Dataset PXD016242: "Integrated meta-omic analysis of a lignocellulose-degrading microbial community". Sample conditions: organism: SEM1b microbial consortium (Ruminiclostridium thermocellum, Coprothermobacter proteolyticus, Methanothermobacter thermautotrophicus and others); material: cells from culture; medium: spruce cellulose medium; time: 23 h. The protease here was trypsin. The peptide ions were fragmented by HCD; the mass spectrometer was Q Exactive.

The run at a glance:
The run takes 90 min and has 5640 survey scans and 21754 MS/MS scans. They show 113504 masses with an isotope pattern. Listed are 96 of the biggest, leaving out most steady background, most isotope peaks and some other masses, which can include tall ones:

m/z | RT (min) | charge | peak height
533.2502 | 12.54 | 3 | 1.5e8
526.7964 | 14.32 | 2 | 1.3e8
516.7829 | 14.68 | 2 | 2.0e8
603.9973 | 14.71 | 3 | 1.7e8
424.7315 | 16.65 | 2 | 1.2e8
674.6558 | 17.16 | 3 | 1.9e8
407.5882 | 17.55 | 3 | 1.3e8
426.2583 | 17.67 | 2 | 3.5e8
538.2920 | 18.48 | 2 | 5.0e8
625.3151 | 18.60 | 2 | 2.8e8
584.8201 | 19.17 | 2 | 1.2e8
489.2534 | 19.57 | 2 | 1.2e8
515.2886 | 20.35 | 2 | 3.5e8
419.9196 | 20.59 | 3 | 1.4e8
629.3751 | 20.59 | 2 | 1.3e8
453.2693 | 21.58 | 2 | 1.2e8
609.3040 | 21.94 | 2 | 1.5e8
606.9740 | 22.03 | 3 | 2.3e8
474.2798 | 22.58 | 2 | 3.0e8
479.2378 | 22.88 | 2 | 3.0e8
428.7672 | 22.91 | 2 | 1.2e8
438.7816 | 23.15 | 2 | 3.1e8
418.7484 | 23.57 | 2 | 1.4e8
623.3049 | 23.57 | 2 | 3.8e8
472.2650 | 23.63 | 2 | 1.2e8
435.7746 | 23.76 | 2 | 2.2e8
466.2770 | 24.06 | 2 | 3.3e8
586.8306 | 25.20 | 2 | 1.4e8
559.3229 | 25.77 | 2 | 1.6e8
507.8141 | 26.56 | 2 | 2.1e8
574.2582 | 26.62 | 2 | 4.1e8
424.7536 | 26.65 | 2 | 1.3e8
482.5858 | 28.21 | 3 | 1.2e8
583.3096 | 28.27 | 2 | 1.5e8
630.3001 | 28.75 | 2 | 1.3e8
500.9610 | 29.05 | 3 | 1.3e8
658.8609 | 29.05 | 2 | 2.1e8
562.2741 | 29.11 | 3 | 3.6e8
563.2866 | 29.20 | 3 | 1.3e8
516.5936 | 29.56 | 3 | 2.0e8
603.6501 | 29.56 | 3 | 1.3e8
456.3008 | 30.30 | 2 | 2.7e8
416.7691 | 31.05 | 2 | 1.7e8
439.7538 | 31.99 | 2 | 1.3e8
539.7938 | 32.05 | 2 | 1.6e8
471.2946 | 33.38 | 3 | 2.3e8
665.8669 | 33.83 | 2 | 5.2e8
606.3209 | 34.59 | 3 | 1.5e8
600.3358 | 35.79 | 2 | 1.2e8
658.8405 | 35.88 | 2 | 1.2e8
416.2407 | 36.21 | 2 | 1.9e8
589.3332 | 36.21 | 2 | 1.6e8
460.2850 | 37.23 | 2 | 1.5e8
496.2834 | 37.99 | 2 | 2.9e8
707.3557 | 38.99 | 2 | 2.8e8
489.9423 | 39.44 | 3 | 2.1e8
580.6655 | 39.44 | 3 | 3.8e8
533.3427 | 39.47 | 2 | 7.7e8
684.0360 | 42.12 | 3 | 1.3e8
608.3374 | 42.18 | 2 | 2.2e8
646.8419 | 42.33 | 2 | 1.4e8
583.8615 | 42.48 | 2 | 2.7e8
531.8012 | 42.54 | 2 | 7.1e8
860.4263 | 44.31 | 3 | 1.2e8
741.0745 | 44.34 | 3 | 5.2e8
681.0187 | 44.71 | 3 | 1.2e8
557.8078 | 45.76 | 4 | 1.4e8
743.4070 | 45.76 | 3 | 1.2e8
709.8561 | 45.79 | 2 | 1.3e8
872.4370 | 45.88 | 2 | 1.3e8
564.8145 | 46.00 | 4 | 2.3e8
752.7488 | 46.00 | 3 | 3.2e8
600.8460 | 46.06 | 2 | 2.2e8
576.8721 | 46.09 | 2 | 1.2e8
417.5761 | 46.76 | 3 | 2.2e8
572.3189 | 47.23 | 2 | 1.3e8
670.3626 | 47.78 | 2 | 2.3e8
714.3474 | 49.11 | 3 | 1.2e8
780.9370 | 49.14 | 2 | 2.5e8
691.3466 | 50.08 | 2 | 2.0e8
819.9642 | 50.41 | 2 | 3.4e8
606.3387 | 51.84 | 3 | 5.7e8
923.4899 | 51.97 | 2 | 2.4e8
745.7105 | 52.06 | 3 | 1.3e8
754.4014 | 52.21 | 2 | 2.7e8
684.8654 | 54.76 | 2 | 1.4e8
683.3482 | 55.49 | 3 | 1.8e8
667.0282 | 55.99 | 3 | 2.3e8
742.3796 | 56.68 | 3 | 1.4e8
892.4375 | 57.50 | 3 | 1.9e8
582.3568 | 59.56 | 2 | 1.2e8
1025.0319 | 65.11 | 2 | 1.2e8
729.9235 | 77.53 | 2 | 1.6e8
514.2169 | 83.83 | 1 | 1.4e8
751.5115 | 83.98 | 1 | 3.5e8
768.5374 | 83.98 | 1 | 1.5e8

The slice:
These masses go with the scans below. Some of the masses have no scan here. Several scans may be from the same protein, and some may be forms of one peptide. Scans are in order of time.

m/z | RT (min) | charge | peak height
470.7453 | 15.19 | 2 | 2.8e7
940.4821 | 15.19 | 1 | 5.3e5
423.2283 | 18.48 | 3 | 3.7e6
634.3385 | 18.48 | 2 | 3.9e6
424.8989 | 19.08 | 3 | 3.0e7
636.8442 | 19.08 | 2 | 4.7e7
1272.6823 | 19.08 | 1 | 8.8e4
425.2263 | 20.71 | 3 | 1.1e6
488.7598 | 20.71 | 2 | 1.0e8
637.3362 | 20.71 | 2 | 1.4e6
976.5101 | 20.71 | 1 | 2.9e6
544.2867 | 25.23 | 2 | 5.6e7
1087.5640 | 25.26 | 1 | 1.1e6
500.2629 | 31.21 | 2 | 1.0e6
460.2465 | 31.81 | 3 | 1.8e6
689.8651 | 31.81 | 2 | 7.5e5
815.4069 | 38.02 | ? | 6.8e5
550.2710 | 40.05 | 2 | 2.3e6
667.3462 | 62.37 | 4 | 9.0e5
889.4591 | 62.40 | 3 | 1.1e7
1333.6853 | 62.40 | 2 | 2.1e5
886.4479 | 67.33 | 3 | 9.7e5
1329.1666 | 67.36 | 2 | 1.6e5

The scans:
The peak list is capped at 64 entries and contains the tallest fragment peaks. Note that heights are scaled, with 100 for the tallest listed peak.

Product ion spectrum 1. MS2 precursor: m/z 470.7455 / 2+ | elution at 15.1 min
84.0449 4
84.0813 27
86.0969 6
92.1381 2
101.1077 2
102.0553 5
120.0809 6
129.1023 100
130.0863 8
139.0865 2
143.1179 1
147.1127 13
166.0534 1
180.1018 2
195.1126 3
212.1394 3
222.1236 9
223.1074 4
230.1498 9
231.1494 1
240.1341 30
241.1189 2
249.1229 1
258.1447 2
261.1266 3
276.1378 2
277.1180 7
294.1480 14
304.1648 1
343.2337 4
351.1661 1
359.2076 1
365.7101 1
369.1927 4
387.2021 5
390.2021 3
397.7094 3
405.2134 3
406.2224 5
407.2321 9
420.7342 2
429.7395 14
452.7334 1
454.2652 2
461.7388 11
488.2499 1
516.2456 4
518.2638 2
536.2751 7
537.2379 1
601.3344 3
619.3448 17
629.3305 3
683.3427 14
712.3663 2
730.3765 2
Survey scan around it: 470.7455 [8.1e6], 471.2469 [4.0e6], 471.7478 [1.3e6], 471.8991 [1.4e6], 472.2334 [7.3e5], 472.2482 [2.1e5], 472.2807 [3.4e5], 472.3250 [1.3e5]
Peak labels: 147.1127 (y1), 294.1480 (y2), 407.2321 (y3), 536.2751 (y4), 683.3427 (y5), 406.2224 (y6²⁺), 258.1447 (b2), 405.2134 (b3), 129.1023 (y1-H2O), 130.0863 (y1-NH3), 276.1378 (y2-H2O), 277.1180 (y2-NH3), 343.2337 (y3-CH4SO), 390.2021 (y3-NH3), 518.2638 (y4-H2O), 619.3448 (y5-CH4SO), 397.7094 (y6-NH3²⁺), 240.1341 (b2-H2O), 241.1189 (b2-NH3), 387.2021 (b3-H2O), 516.2456 (b4-H2O), 629.3305 (b5-H2O), 730.3765 (b6-CH4SO), 102.0553 (a1), 230.1498 (a2), 461.7388 (parent-H2O²⁺), 261.1266 (IM[+15.9949] internal), 537.2379 (FEIM[+15.9949] internal), 84.0449 (E-H2O immonium), 84.0813 (K-NH3 immonium), 86.0969 (L/I immonium), 101.1077 (K immonium), 120.0809 (F immonium)
Potential peptides:
#1 EKFEIM[+15.9949]K [0.99]

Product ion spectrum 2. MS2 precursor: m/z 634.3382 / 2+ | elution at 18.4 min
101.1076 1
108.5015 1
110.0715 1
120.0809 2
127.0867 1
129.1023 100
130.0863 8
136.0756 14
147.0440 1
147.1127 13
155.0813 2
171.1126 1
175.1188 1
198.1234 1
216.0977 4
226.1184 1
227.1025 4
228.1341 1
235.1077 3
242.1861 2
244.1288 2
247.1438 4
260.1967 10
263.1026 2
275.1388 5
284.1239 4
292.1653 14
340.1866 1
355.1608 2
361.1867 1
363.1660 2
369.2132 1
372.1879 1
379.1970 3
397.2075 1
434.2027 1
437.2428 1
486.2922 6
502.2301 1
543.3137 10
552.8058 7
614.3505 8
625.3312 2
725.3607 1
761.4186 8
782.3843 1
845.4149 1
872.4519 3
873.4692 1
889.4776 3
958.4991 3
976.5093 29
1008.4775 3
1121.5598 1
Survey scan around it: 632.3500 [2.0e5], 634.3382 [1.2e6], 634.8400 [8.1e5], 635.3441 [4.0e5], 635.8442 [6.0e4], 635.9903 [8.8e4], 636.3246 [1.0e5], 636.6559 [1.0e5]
Peak labels: 147.1127 (y1), 260.1967 (y2), 486.2922 (y4), 543.3137 (y5), 614.3505 (y6), 761.4186 (y7), 889.4776 (y8), 976.5093 (y9), 552.8058 (y10²⁺), 292.1653 (b2), 379.1970 (b3), 725.3607 (b6), 782.3843 (b7), 1008.4775 (b9), 1121.5598 (b10), 129.1023 (y1-H2O), 130.0863 (y1-NH3), 242.1861 (y2-H2O), 872.4519 (y8-NH3), 958.4991 (y9-H2O), 275.1388 (b2-NH3), 361.1867 (b3-H2O), 625.3312 (parent-H2O²⁺), 127.0867 (GP-CO internal), 155.0813 (GP internal), 216.0977 (SQ internal), 226.1184 (AGP internal), 227.1025 (PE internal), 284.1239 (GPE internal), 340.1866 (PEI internal), 355.1608 (AGPE internal), 363.1660 (SQF internal), 397.2075 (GPEI internal), 434.2027 (SQFA internal), 101.1076 (K immonium), 120.0809 (F immonium), 136.0756 (Y immonium)
Potential peptides:
#1 YKSQFAGPEIK [0.99]

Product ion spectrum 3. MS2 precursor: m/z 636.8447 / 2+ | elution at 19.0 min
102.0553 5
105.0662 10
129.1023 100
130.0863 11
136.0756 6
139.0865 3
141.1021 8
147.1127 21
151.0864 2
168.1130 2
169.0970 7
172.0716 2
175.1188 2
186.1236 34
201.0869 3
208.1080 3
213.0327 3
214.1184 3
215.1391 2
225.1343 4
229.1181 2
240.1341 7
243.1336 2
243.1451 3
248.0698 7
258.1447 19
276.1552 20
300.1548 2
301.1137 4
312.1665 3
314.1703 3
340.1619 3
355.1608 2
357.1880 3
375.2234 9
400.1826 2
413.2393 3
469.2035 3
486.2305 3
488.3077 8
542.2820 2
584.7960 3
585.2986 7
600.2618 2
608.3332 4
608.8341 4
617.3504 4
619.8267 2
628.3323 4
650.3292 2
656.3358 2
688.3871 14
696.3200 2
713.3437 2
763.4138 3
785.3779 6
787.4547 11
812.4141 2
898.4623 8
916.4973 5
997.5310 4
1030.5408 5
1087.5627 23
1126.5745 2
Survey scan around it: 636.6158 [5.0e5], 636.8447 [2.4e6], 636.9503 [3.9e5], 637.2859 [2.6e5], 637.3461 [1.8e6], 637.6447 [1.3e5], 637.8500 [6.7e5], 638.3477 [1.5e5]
Peak labels: 147.1127 (y1), 276.1552 (y2), 375.2234 (y3), 488.3077 (y4), 617.3504 (y5), 688.3871 (y6), 787.4547 (y7), 916.4973 (y8), 1030.5408 (y9), 1087.5627 (y10), 608.3332 (y11²⁺), 186.1236 (b2), 243.1451 (b3), 357.1880 (b4), 486.2305 (b5), 585.2986 (b6), 656.3358 (b7), 785.3779 (b8), 898.4623 (b9), 997.5310 (b10), 1126.5745 (b11), 129.1023 (y1-H2O), 130.0863 (y1-NH3), 258.1447 (y2-H2O), 168.1130 (b2-H2O), 169.0970 (b2-NH3), 225.1343 (b3-H2O), 340.1619 (b4-NH3), 469.2035 (b5-NH3), 628.3323 (parent-NH3²⁺), 172.0716 (GN internal), 201.0869 (AE internal), 215.1391 (EL-CO internal), 229.1181 (EV internal), 243.1336 (EL internal), 300.1548 (EVA internal), 301.1137 (GNE internal), 314.1703 (AEL internal), 400.1826 (GNEV internal), 413.2393 (VAEL internal), 102.0553 (E immonium), 608.8341 (y11²⁺ isotope)
Potential peptides:
#1 GKGNEVAELVEK [0.99]

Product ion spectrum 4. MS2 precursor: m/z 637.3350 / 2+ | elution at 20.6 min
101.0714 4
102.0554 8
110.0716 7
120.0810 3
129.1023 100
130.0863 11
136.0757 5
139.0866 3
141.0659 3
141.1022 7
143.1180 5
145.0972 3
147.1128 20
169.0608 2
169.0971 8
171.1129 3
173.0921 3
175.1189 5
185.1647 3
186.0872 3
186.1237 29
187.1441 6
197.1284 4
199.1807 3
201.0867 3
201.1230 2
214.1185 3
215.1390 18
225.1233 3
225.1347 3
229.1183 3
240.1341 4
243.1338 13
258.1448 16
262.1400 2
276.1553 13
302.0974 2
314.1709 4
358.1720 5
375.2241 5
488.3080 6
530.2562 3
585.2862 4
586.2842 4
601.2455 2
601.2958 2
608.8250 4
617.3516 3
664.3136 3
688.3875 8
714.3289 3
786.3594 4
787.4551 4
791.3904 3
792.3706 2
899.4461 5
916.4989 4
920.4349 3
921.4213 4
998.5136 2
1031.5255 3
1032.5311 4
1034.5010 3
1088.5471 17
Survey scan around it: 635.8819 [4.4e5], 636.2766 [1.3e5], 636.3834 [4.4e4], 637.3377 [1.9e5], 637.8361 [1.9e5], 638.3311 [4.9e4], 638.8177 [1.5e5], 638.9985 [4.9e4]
Compared with scan 3, this peptide measures about 0.98 Da heavier. Recurring here: scan 3's y1, y2, y3, y4, y5, y6, y7 and y8. Moved by the same mass: that scan's b4 to 358.1720, b6 to 586.2842, b8 to 786.3594, b9 to 899.4461, b10 to 998.5136.
Peak labels: 147.1128 (y1), 276.1553 (y2), 375.2241 (y3), 488.3080 (y4), 617.3516 (y5), 688.3875 (y6), 787.4551 (y7), 916.4989 (y8), 1031.5255 (y9), 1088.5471 (y10), 608.8250 (y11²⁺), 186.1237 (b2), 358.1720 (b4), 586.2842 (b6), 786.3594 (b8), 899.4461 (b9), 998.5136 (b10), 129.1023 (y1-H2O), 130.0863 (y1-NH3), 258.1448 (y2-H2O), 169.0971 (b2-NH3), 225.1347 (b3-H2O), 302.0974 (GN[+0.9840]E internal), 314.1709 (AEL internal), 102.0554 (E immonium)
Potential peptides:
#1 GKGN[+0.9840]EVAELVEK [0.99]

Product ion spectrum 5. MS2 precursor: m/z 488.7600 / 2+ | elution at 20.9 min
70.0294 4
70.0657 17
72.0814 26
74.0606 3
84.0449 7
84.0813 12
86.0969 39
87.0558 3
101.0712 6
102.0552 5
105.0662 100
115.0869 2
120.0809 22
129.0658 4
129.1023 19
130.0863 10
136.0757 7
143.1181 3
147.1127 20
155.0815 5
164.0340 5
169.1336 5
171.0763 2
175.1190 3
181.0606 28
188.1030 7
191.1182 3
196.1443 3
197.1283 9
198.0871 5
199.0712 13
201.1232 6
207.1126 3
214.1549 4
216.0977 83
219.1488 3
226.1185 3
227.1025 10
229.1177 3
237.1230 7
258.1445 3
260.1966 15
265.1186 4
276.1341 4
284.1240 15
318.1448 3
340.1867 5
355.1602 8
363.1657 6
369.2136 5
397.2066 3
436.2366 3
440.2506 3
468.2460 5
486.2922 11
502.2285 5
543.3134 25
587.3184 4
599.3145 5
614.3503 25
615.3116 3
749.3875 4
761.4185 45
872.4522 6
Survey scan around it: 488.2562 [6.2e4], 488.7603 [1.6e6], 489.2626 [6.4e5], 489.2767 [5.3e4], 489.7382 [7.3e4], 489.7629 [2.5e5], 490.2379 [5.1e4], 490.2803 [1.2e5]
Against scan 2, the neutral mass is about 291.16 Da lighter. Shared peaks include scan 2's y1, y2, y4, y5, y6 and y7.
Peak labels: 147.1127 (y1), 260.1966 (y2), 486.2922 (y4), 543.3134 (y5), 614.3503 (y6), 761.4185 (y7), 216.0977 (b2), 363.1657 (b3), 129.1023 (y1-H2O), 130.0863 (y1-NH3), 872.4522 (y8-NH3), 436.2366 (y8-H2O²⁺), 198.0871 (b2-H2O), 199.0712 (b2-NH3), 188.1030 (a2), 129.0658 (AG internal), 155.0815 (GP internal), 226.1185 (AGP internal), 227.1025 (PE internal), 276.1341 (QF internal), 284.1240 (GPE internal), 340.1867 (PEI internal), 355.1602 (AGPE internal), 397.2066 (GPEI internal), 70.0657 (P immonium), 84.0449 (E-H2O immonium), 84.0813 (K-NH3 immonium), 86.0969 (L/I immonium), 101.0712 (Q immonium), 102.0552 (E immonium), 120.0809 (F immonium)
Potential peptides:
#1 SQFAGPEIK [0.99]

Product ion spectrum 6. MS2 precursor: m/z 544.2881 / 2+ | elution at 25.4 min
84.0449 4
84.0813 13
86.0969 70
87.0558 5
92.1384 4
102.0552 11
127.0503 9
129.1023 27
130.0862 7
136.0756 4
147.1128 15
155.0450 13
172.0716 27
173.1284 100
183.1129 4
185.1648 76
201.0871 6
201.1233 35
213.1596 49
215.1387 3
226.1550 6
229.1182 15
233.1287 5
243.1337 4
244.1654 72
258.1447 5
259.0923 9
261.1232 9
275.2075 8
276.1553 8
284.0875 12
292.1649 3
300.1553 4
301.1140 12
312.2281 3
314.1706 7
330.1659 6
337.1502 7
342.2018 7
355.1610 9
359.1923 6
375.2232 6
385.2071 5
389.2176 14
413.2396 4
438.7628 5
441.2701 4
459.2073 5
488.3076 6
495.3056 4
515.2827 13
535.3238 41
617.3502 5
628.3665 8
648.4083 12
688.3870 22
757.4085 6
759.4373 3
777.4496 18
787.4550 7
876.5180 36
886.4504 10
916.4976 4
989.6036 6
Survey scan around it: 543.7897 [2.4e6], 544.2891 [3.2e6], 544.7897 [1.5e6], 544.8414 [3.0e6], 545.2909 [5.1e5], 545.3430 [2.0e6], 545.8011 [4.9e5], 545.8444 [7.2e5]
Relative to scan 3, this peptide measures about 185.11 Da lighter. Shared peaks include that scan's y1, y2, y3, y4, y5, y6, y7 and y8. Moved by the same mass: scan 3's b4 to 172.0716 (b2 here), b5 to 301.1140 (b3 here).
Peak labels: 147.1128 (y1), 276.1553 (y2), 375.2232 (y3), 488.3076 (y4), 617.3502 (y5), 688.3870 (y6), 787.4550 (y7), 916.4976 (y8), 172.0716 (b2), 301.1140 (b3), 129.1023 (y1-H2O), 130.0862 (y1-NH3), 258.1447 (y2-H2O), 155.0450 (b2-NH3), 284.0875 (b3-NH3), 300.1553 (EVA internal), 314.1706 (AEL internal), 342.2018 (ELV internal), 413.2396 (VAEL internal), 84.0449 (E-H2O immonium), 84.0813 (K-NH3 immonium), 86.0969 (L/I immonium), 87.0558 (N immonium), 102.0552 (E immonium)
Potential peptides:
#1 GNEVAELVEK [0.99]
Probable second peptide in the scan: VLVEIPYKK, 2+, precursor 544.84. Ions: 213.1596 (b2), 275.2075 (y2), 312.2281 (b3), 441.2701 (b4), 535.3238 (y4), 648.4083 (y5), 777.4496 (y6), 876.5180 (y7), 989.6036 (y8)

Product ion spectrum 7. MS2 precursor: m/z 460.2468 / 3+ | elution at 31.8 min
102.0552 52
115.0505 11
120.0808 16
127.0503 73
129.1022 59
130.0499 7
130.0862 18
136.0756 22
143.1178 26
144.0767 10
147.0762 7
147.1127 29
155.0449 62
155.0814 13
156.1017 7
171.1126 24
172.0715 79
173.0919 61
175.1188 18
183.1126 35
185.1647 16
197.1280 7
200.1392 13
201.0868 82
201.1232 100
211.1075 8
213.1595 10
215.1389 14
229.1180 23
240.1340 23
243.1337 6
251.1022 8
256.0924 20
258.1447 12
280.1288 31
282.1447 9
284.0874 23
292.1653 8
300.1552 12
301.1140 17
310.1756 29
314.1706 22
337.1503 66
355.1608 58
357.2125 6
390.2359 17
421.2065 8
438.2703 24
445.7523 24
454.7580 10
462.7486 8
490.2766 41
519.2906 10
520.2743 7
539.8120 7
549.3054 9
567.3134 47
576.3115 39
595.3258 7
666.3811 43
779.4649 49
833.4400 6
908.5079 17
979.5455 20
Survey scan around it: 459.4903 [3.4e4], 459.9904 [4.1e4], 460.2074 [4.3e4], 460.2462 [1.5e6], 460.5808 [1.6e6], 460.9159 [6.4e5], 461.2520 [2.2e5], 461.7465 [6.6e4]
Against scan 6, the neutral mass is about 291.16 Da heavier. Recurring here: that scan's b2, b3 and y1. Shifted by that mass: that scan's y2 to 567.3134 (y4 here), y3 to 666.3811 (y5 here), y4 to 779.4649 (y6 here), y5 to 908.5079 (y7 here), y6 to 979.5455 (y8 here).
Peak labels: 147.1127 (y1), 310.1756 (y2), 438.2703 (y3), 567.3134 (y4), 666.3811 (y5), 779.4649 (y6), 390.2359 (y6²⁺), 908.5079 (y7), 454.7580 (y7²⁺), 979.5455 (y8), 490.2766 (y8²⁺), 539.8120 (y9²⁺), 172.0715 (b2), 301.1140 (b3), 129.1022 (y1-H2O), 130.0862 (y1-NH3), 292.1653 (y2-H2O), 147.0762 (y2-NH3²⁺), 549.3054 (y4-H2O), 445.7523 (y7-H2O²⁺), 595.3258 (y10-H2O²⁺), 155.0449 (b2-NH3), 284.0874 (b3-NH3), 144.0767 (a2), 282.1447 (EVA-H2O internal), 300.1552 (EVA internal), 314.1706 (AEL internal), 357.2125 (VEK internal), 421.2065 (EKY internal), 520.2743 (VEKY internal), 102.0552 (E immonium), 136.0756 (Y immonium)
Potential peptides:
#1 GNEVAELVEKYK [0.99]

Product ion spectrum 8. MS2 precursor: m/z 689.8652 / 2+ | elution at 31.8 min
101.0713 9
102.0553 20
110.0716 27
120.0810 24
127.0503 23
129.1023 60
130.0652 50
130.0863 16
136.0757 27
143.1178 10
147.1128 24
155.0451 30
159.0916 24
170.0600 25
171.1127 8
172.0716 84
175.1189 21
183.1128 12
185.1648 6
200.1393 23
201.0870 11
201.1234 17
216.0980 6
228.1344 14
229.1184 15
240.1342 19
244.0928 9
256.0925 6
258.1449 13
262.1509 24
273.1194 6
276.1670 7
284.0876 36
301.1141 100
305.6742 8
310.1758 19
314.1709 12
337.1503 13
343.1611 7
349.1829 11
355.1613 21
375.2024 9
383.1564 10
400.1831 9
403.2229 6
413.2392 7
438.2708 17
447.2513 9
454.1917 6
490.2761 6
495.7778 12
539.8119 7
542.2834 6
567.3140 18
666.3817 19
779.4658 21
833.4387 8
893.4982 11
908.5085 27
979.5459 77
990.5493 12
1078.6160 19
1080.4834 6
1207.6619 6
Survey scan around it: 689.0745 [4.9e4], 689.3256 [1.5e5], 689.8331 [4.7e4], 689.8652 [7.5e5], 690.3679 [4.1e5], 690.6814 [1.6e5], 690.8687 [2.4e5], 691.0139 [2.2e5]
Same neutral mass as scan 7, at another charge and at about the same time. The peaks in common include that scan's y3, y4, y5, y6, y7, y8, y8²⁺ and y9²⁺.
Peak labels: 147.1128 (y1), 310.1758 (y2), 438.2708 (y3), 567.3140 (y4), 666.3817 (y5), 779.4658 (y6), 908.5085 (y7), 979.5459 (y8), 490.2761 (y8²⁺), 1078.6160 (y9), 539.8119 (y9²⁺), 1207.6619 (y10), 172.0716 (b2), 301.1141 (b3), 400.1831 (b4), 129.1023 (y1-H2O), 130.0863 (y1-NH3), 155.0451 (b2-NH3), 284.0876 (b3-NH3), 383.1564 (b4-NH3), 454.1917 (b5-NH3), 273.1194 (a3), 143.1178 (VA-CO internal), 171.1127 (VA internal), 201.0870 (AE internal), 201.1234 (EV-CO internal), 216.0980 (NE-CO internal), 229.1184 (EV internal), 240.1342 (EK-H2O internal), 244.0928 (NE internal), 258.1449 (EK internal), 314.1709 (AEL internal), 343.1611 (NEV internal), 413.2392 (VAEL internal), 102.0553 (E immonium), 136.0757 (Y immonium)
Potential peptides:
#1 GNEVAELVEKYK [0.99]

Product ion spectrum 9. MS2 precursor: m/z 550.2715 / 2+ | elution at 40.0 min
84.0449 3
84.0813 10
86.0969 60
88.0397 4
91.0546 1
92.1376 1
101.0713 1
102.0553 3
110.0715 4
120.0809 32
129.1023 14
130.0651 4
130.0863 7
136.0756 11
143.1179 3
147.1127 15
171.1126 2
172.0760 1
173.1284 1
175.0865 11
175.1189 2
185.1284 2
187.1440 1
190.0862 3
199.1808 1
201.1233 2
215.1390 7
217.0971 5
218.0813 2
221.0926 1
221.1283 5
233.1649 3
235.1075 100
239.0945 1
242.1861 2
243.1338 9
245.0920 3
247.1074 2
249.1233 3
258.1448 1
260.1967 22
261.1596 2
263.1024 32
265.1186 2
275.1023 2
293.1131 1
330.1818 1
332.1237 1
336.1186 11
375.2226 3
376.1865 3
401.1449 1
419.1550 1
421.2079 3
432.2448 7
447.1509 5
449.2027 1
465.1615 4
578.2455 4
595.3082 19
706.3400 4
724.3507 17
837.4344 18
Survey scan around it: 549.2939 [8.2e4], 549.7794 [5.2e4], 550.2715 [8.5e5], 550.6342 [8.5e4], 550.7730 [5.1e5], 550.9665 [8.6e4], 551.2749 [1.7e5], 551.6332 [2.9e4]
Peak labels: 147.1127 (y1), 260.1967 (y2), 375.2226 (y3), 432.2448 (y4), 595.3082 (y5), 724.3507 (y6), 837.4344 (y7), 263.1024 (b2), 376.1865 (b3), 129.1023 (y1-H2O), 130.0863 (y1-NH3), 242.1861 (y2-H2O), 706.3400 (y6-H2O), 245.0920 (b2-H2O), 88.0397 (a1), 235.1075 (a2), 215.1390 (LE-CO internal), 221.0926 (YG internal), 233.1649 (FL-CO internal), 243.1338 (LE internal), 261.1596 (FL internal), 265.1186 (EY-CO internal), 275.1023 (EY-H2O internal), 293.1131 (EY internal), 336.1186 (YGN[+0.9840] internal), 449.2027 (YGN[+0.9840]I internal), 465.1615 (EYGN[+0.9840] internal), 84.0449 (E-H2O immonium), 84.0813 (K-NH3 immonium), 86.0969 (L/I immonium), 102.0553 (E immonium), 120.0809 (F immonium), 136.0756 (Y immonium)
Potential peptides:
#1 DFLEYGN[+0.9840]IK [0.99]

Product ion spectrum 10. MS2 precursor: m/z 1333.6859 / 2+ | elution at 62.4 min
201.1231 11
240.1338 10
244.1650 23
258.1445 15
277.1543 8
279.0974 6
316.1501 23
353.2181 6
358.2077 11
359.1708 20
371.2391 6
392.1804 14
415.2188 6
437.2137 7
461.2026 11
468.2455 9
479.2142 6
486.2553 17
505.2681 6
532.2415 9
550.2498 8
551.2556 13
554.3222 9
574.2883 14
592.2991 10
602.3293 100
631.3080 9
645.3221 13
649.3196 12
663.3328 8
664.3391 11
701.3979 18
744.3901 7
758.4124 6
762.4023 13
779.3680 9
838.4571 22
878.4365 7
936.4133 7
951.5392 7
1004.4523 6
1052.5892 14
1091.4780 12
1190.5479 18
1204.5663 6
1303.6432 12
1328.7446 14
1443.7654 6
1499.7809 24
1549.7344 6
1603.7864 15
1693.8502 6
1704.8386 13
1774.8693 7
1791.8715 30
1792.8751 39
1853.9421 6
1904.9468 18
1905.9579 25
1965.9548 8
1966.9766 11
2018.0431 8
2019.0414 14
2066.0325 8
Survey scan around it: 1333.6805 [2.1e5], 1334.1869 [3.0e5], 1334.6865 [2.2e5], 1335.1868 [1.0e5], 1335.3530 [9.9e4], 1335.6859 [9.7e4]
Peak labels: 244.1650 (y2), 358.2077 (y3), 602.3293 (y5), 701.3979 (y6), 838.4571 (y7), 951.5392 (y8), 1052.5892 (y9), 1328.7446 (y11), 1443.7654 (y12), 1603.7864 (y13), 1704.8386 (y14), 1791.8715 (y15), 1904.9468 (y16), 2018.0431 (y17), 258.1445 (b3), 486.2553 (b5), 649.3196 (b6), 762.4023 (b7), 1965.9548 (b17), 240.1338 (b3-H2O), 353.2181 (b4-H2O), 468.2455 (b5-H2O), 631.3080 (b6-H2O), 744.3901 (b7-H2O), 201.1231 (SL internal), 277.1543 (YL internal), 279.0974 (DY internal), 316.1501 (SLD internal), 359.1708 (PFN internal), 392.1804 (LDY internal), 415.2188 (VSLD internal), 479.2142 (SLDY internal), 505.2681 (LDYL internal), 1792.8751 (y15 isotope), 1905.9579 (y16 isotope), 2019.0414 (y17 isotope)
Potential peptides:
#1 AVSLDYLLSTC[+57.0215]DYITIHVPFNPK [0.99]

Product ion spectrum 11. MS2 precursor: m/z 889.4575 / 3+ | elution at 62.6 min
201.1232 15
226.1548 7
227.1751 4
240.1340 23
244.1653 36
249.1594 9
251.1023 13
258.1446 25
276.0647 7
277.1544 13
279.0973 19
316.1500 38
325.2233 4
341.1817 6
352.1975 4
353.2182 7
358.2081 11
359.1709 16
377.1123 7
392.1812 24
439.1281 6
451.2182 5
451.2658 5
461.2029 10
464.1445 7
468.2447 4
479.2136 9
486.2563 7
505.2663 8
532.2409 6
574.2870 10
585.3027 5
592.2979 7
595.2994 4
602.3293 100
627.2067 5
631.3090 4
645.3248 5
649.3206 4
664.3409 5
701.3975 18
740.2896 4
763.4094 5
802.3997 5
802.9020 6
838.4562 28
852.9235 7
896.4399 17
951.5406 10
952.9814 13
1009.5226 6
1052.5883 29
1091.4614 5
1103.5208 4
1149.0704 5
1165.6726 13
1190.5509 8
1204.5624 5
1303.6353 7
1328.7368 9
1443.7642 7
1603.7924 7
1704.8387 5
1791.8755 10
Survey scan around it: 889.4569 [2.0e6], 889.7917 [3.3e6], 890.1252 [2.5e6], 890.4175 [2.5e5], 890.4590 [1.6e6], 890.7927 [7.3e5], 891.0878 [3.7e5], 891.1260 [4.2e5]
The same neutral mass as scan 10, in a different charge state and at about the same time. Shared peaks include scan 10's y7, y8, y9, y11, y12, y13, y14 and y15.
Peak labels: 244.1653 (y2), 358.2081 (y3), 602.3293 (y5), 701.3975 (y6), 838.4562 (y7), 951.5406 (y8), 1052.5883 (y9), 1165.6726 (y10), 1328.7368 (y11), 1443.7642 (y12), 1603.7924 (y13), 802.3997 (y13²⁺), 1704.8387 (y14), 852.9235 (y14²⁺), 1791.8755 (y15), 896.4399 (y15²⁺), 952.9814 (y16²⁺), 1009.5226 (y17²⁺), 258.1446 (b3), 486.2563 (b5), 649.3206 (b6), 226.1548 (y2-H2O), 341.1817 (y3-NH3), 585.3027 (y5-NH3), 240.1340 (b3-H2O), 353.2182 (b4-H2O), 468.2447 (b5-H2O), 631.3090 (b6-H2O), 201.1232 (SL internal), 227.1751 (LL internal), 249.1594 (YL-CO internal), 251.1023 (DY-CO internal), 276.0647 (C[+57.0215]D internal), 277.1544 (YL internal), 279.0973 (DY internal), 316.1500 (SLD internal), 352.1975 (TIH internal), 359.1709 (PFN internal), 377.1123 (TC[+57.0215]D internal), 392.1812 (LDY internal), 439.1281 (C[+57.0215]DY internal), 451.2658 (TIHV internal), 464.1445 (STC[+57.0215]D internal), 479.2136 (SLDY internal), 505.2663 (LDYL internal), 802.9020 (y13²⁺ isotope)
Potential peptides:
#1 AVSLDYLLSTC[+57.0215]DYITIHVPFNPK [0.99]

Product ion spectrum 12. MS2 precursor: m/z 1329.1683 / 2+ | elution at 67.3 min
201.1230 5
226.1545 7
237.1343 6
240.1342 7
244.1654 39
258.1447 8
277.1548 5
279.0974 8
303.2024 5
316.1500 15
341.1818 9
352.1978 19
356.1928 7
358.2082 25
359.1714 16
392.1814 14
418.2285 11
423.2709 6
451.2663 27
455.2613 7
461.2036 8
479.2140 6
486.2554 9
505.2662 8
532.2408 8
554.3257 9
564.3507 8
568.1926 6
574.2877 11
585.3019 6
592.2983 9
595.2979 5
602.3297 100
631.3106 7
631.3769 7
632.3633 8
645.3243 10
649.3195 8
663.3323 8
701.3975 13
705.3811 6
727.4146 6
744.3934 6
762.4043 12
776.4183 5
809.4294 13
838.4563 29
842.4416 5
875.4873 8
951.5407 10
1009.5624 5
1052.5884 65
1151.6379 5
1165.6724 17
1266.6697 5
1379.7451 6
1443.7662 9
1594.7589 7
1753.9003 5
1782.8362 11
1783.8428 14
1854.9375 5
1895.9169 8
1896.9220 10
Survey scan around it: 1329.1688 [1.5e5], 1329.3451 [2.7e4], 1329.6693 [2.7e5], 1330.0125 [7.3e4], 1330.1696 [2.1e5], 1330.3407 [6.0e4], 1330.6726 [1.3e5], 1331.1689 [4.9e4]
Relative to scan 11, this peptide measures about 9.03 Da lighter. The peaks in common include that scan's y3, y5, y6, y7, y8, y9, y10 and y12. Shifted by that mass: scan 11's y13 to 1594.7589, y15 to 1782.8362.
Peak labels: 244.1654 (y2), 358.2082 (y3), 602.3297 (y5), 701.3975 (y6), 838.4563 (y7), 951.5407 (y8), 1052.5884 (y9), 1165.6724 (y10), 1443.7662 (y12), 1594.7589 (y13), 1782.8362 (y15), 1895.9169 (y16), 258.1447 (b3), 486.2554 (b5), 649.3195 (b6), 762.4043 (b7), 875.4873 (b8), 226.1545 (y2-H2O), 341.1818 (y3-NH3), 585.3019 (y5-NH3), 240.1342 (b3-H2O), 631.3106 (b6-H2O), 744.3934 (b7-H2O), 201.1230 (SL internal), 237.1343 (HV internal), 277.1548 (YL internal), 279.0974 (DY internal), 316.1500 (SLD internal), 352.1978 (TIH internal), 359.1714 (PFN internal), 392.1814 (LDY internal), 451.2663 (TIHV internal), 479.2140 (SLDY internal), 505.2662 (LDYL internal), 1783.8428 (y15 isotope), 1896.9220 (y16 isotope)
Potential peptides:
#1 AVSLDYLLSTC[+47.9847]DYITIHVPFNPK [0.90]

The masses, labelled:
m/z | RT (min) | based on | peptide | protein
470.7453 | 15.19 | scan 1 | EKFEIM[+15.9949]K | D-3-phosphoglycerate dehydrogenase (A3DJV2)
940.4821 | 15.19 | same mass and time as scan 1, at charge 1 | EKFEIM[+15.9949]K | D-3-phosphoglycerate dehydrogenase (A3DJV2)
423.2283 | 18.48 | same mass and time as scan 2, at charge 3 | YKSQFAGPEIK | D-3-phosphoglycerate dehydrogenase (A3DJV2)
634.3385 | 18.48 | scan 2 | YKSQFAGPEIK | D-3-phosphoglycerate dehydrogenase (A3DJV2)
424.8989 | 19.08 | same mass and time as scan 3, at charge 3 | GKGNEVAELVEK | D-3-phosphoglycerate dehydrogenase (A3DJV2)
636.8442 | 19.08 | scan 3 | GKGNEVAELVEK | D-3-phosphoglycerate dehydrogenase (A3DJV2)
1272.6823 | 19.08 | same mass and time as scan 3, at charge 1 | GKGNEVAELVEK | D-3-phosphoglycerate dehydrogenase (A3DJV2)
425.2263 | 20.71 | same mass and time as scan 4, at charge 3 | GKGN[+0.9840]EVAELVEK | D-3-phosphoglycerate dehydrogenase (A3DJV2)
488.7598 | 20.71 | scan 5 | SQFAGPEIK | D-3-phosphoglycerate dehydrogenase (A3DJV2)
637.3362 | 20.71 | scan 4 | GKGN[+0.9840]EVAELVEK | D-3-phosphoglycerate dehydrogenase (A3DJV2)
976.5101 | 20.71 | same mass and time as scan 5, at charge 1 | SQFAGPEIK | D-3-phosphoglycerate dehydrogenase (A3DJV2)
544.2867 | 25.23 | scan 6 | GNEVAELVEK | D-3-phosphoglycerate dehydrogenase (A3DJV2)
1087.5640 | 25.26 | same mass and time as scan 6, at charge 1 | GNEVAELVEK | D-3-phosphoglycerate dehydrogenase (A3DJV2)
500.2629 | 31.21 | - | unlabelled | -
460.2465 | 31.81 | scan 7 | GNEVAELVEKYK | D-3-phosphoglycerate dehydrogenase (A3DJV2)
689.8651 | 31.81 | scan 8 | GNEVAELVEKYK | D-3-phosphoglycerate dehydrogenase (A3DJV2)
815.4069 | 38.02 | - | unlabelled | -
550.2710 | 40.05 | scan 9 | DFLEYGN[+0.9840]IK | D-3-phosphoglycerate dehydrogenase (A3DJV2)
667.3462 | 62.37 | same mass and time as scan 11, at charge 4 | AVSLDYLLSTC[+57.0215]DYITIHVPFNPK | D-3-phosphoglycerate dehydrogenase (A3DJV2)
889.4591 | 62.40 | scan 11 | AVSLDYLLSTC[+57.0215]DYITIHVPFNPK | D-3-phosphoglycerate dehydrogenase (A3DJV2)
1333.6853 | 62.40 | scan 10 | AVSLDYLLSTC[+57.0215]DYITIHVPFNPK | D-3-phosphoglycerate dehydrogenase (A3DJV2)
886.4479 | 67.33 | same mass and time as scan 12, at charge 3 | AVSLDYLLSTC[+47.9847]DYITIHVPFNPK | D-3-phosphoglycerate dehydrogenase (A3DJV2)
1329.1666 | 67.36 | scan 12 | AVSLDYLLSTC[+47.9847]DYITIHVPFNPK | D-3-phosphoglycerate dehydrogenase (A3DJV2)

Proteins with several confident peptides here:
- Scans 1, 2, 3, 4, 5, 6, 7, 8, 9, 10, 11 and 12: 8 peptides of D-3-phosphoglycerate dehydrogenase (Cthe_3035, A3DJV2, Acetivibrio thermocellus). These scans cover residues 114-136, 185-207, 215-221 and 294-302 of its 391 residues.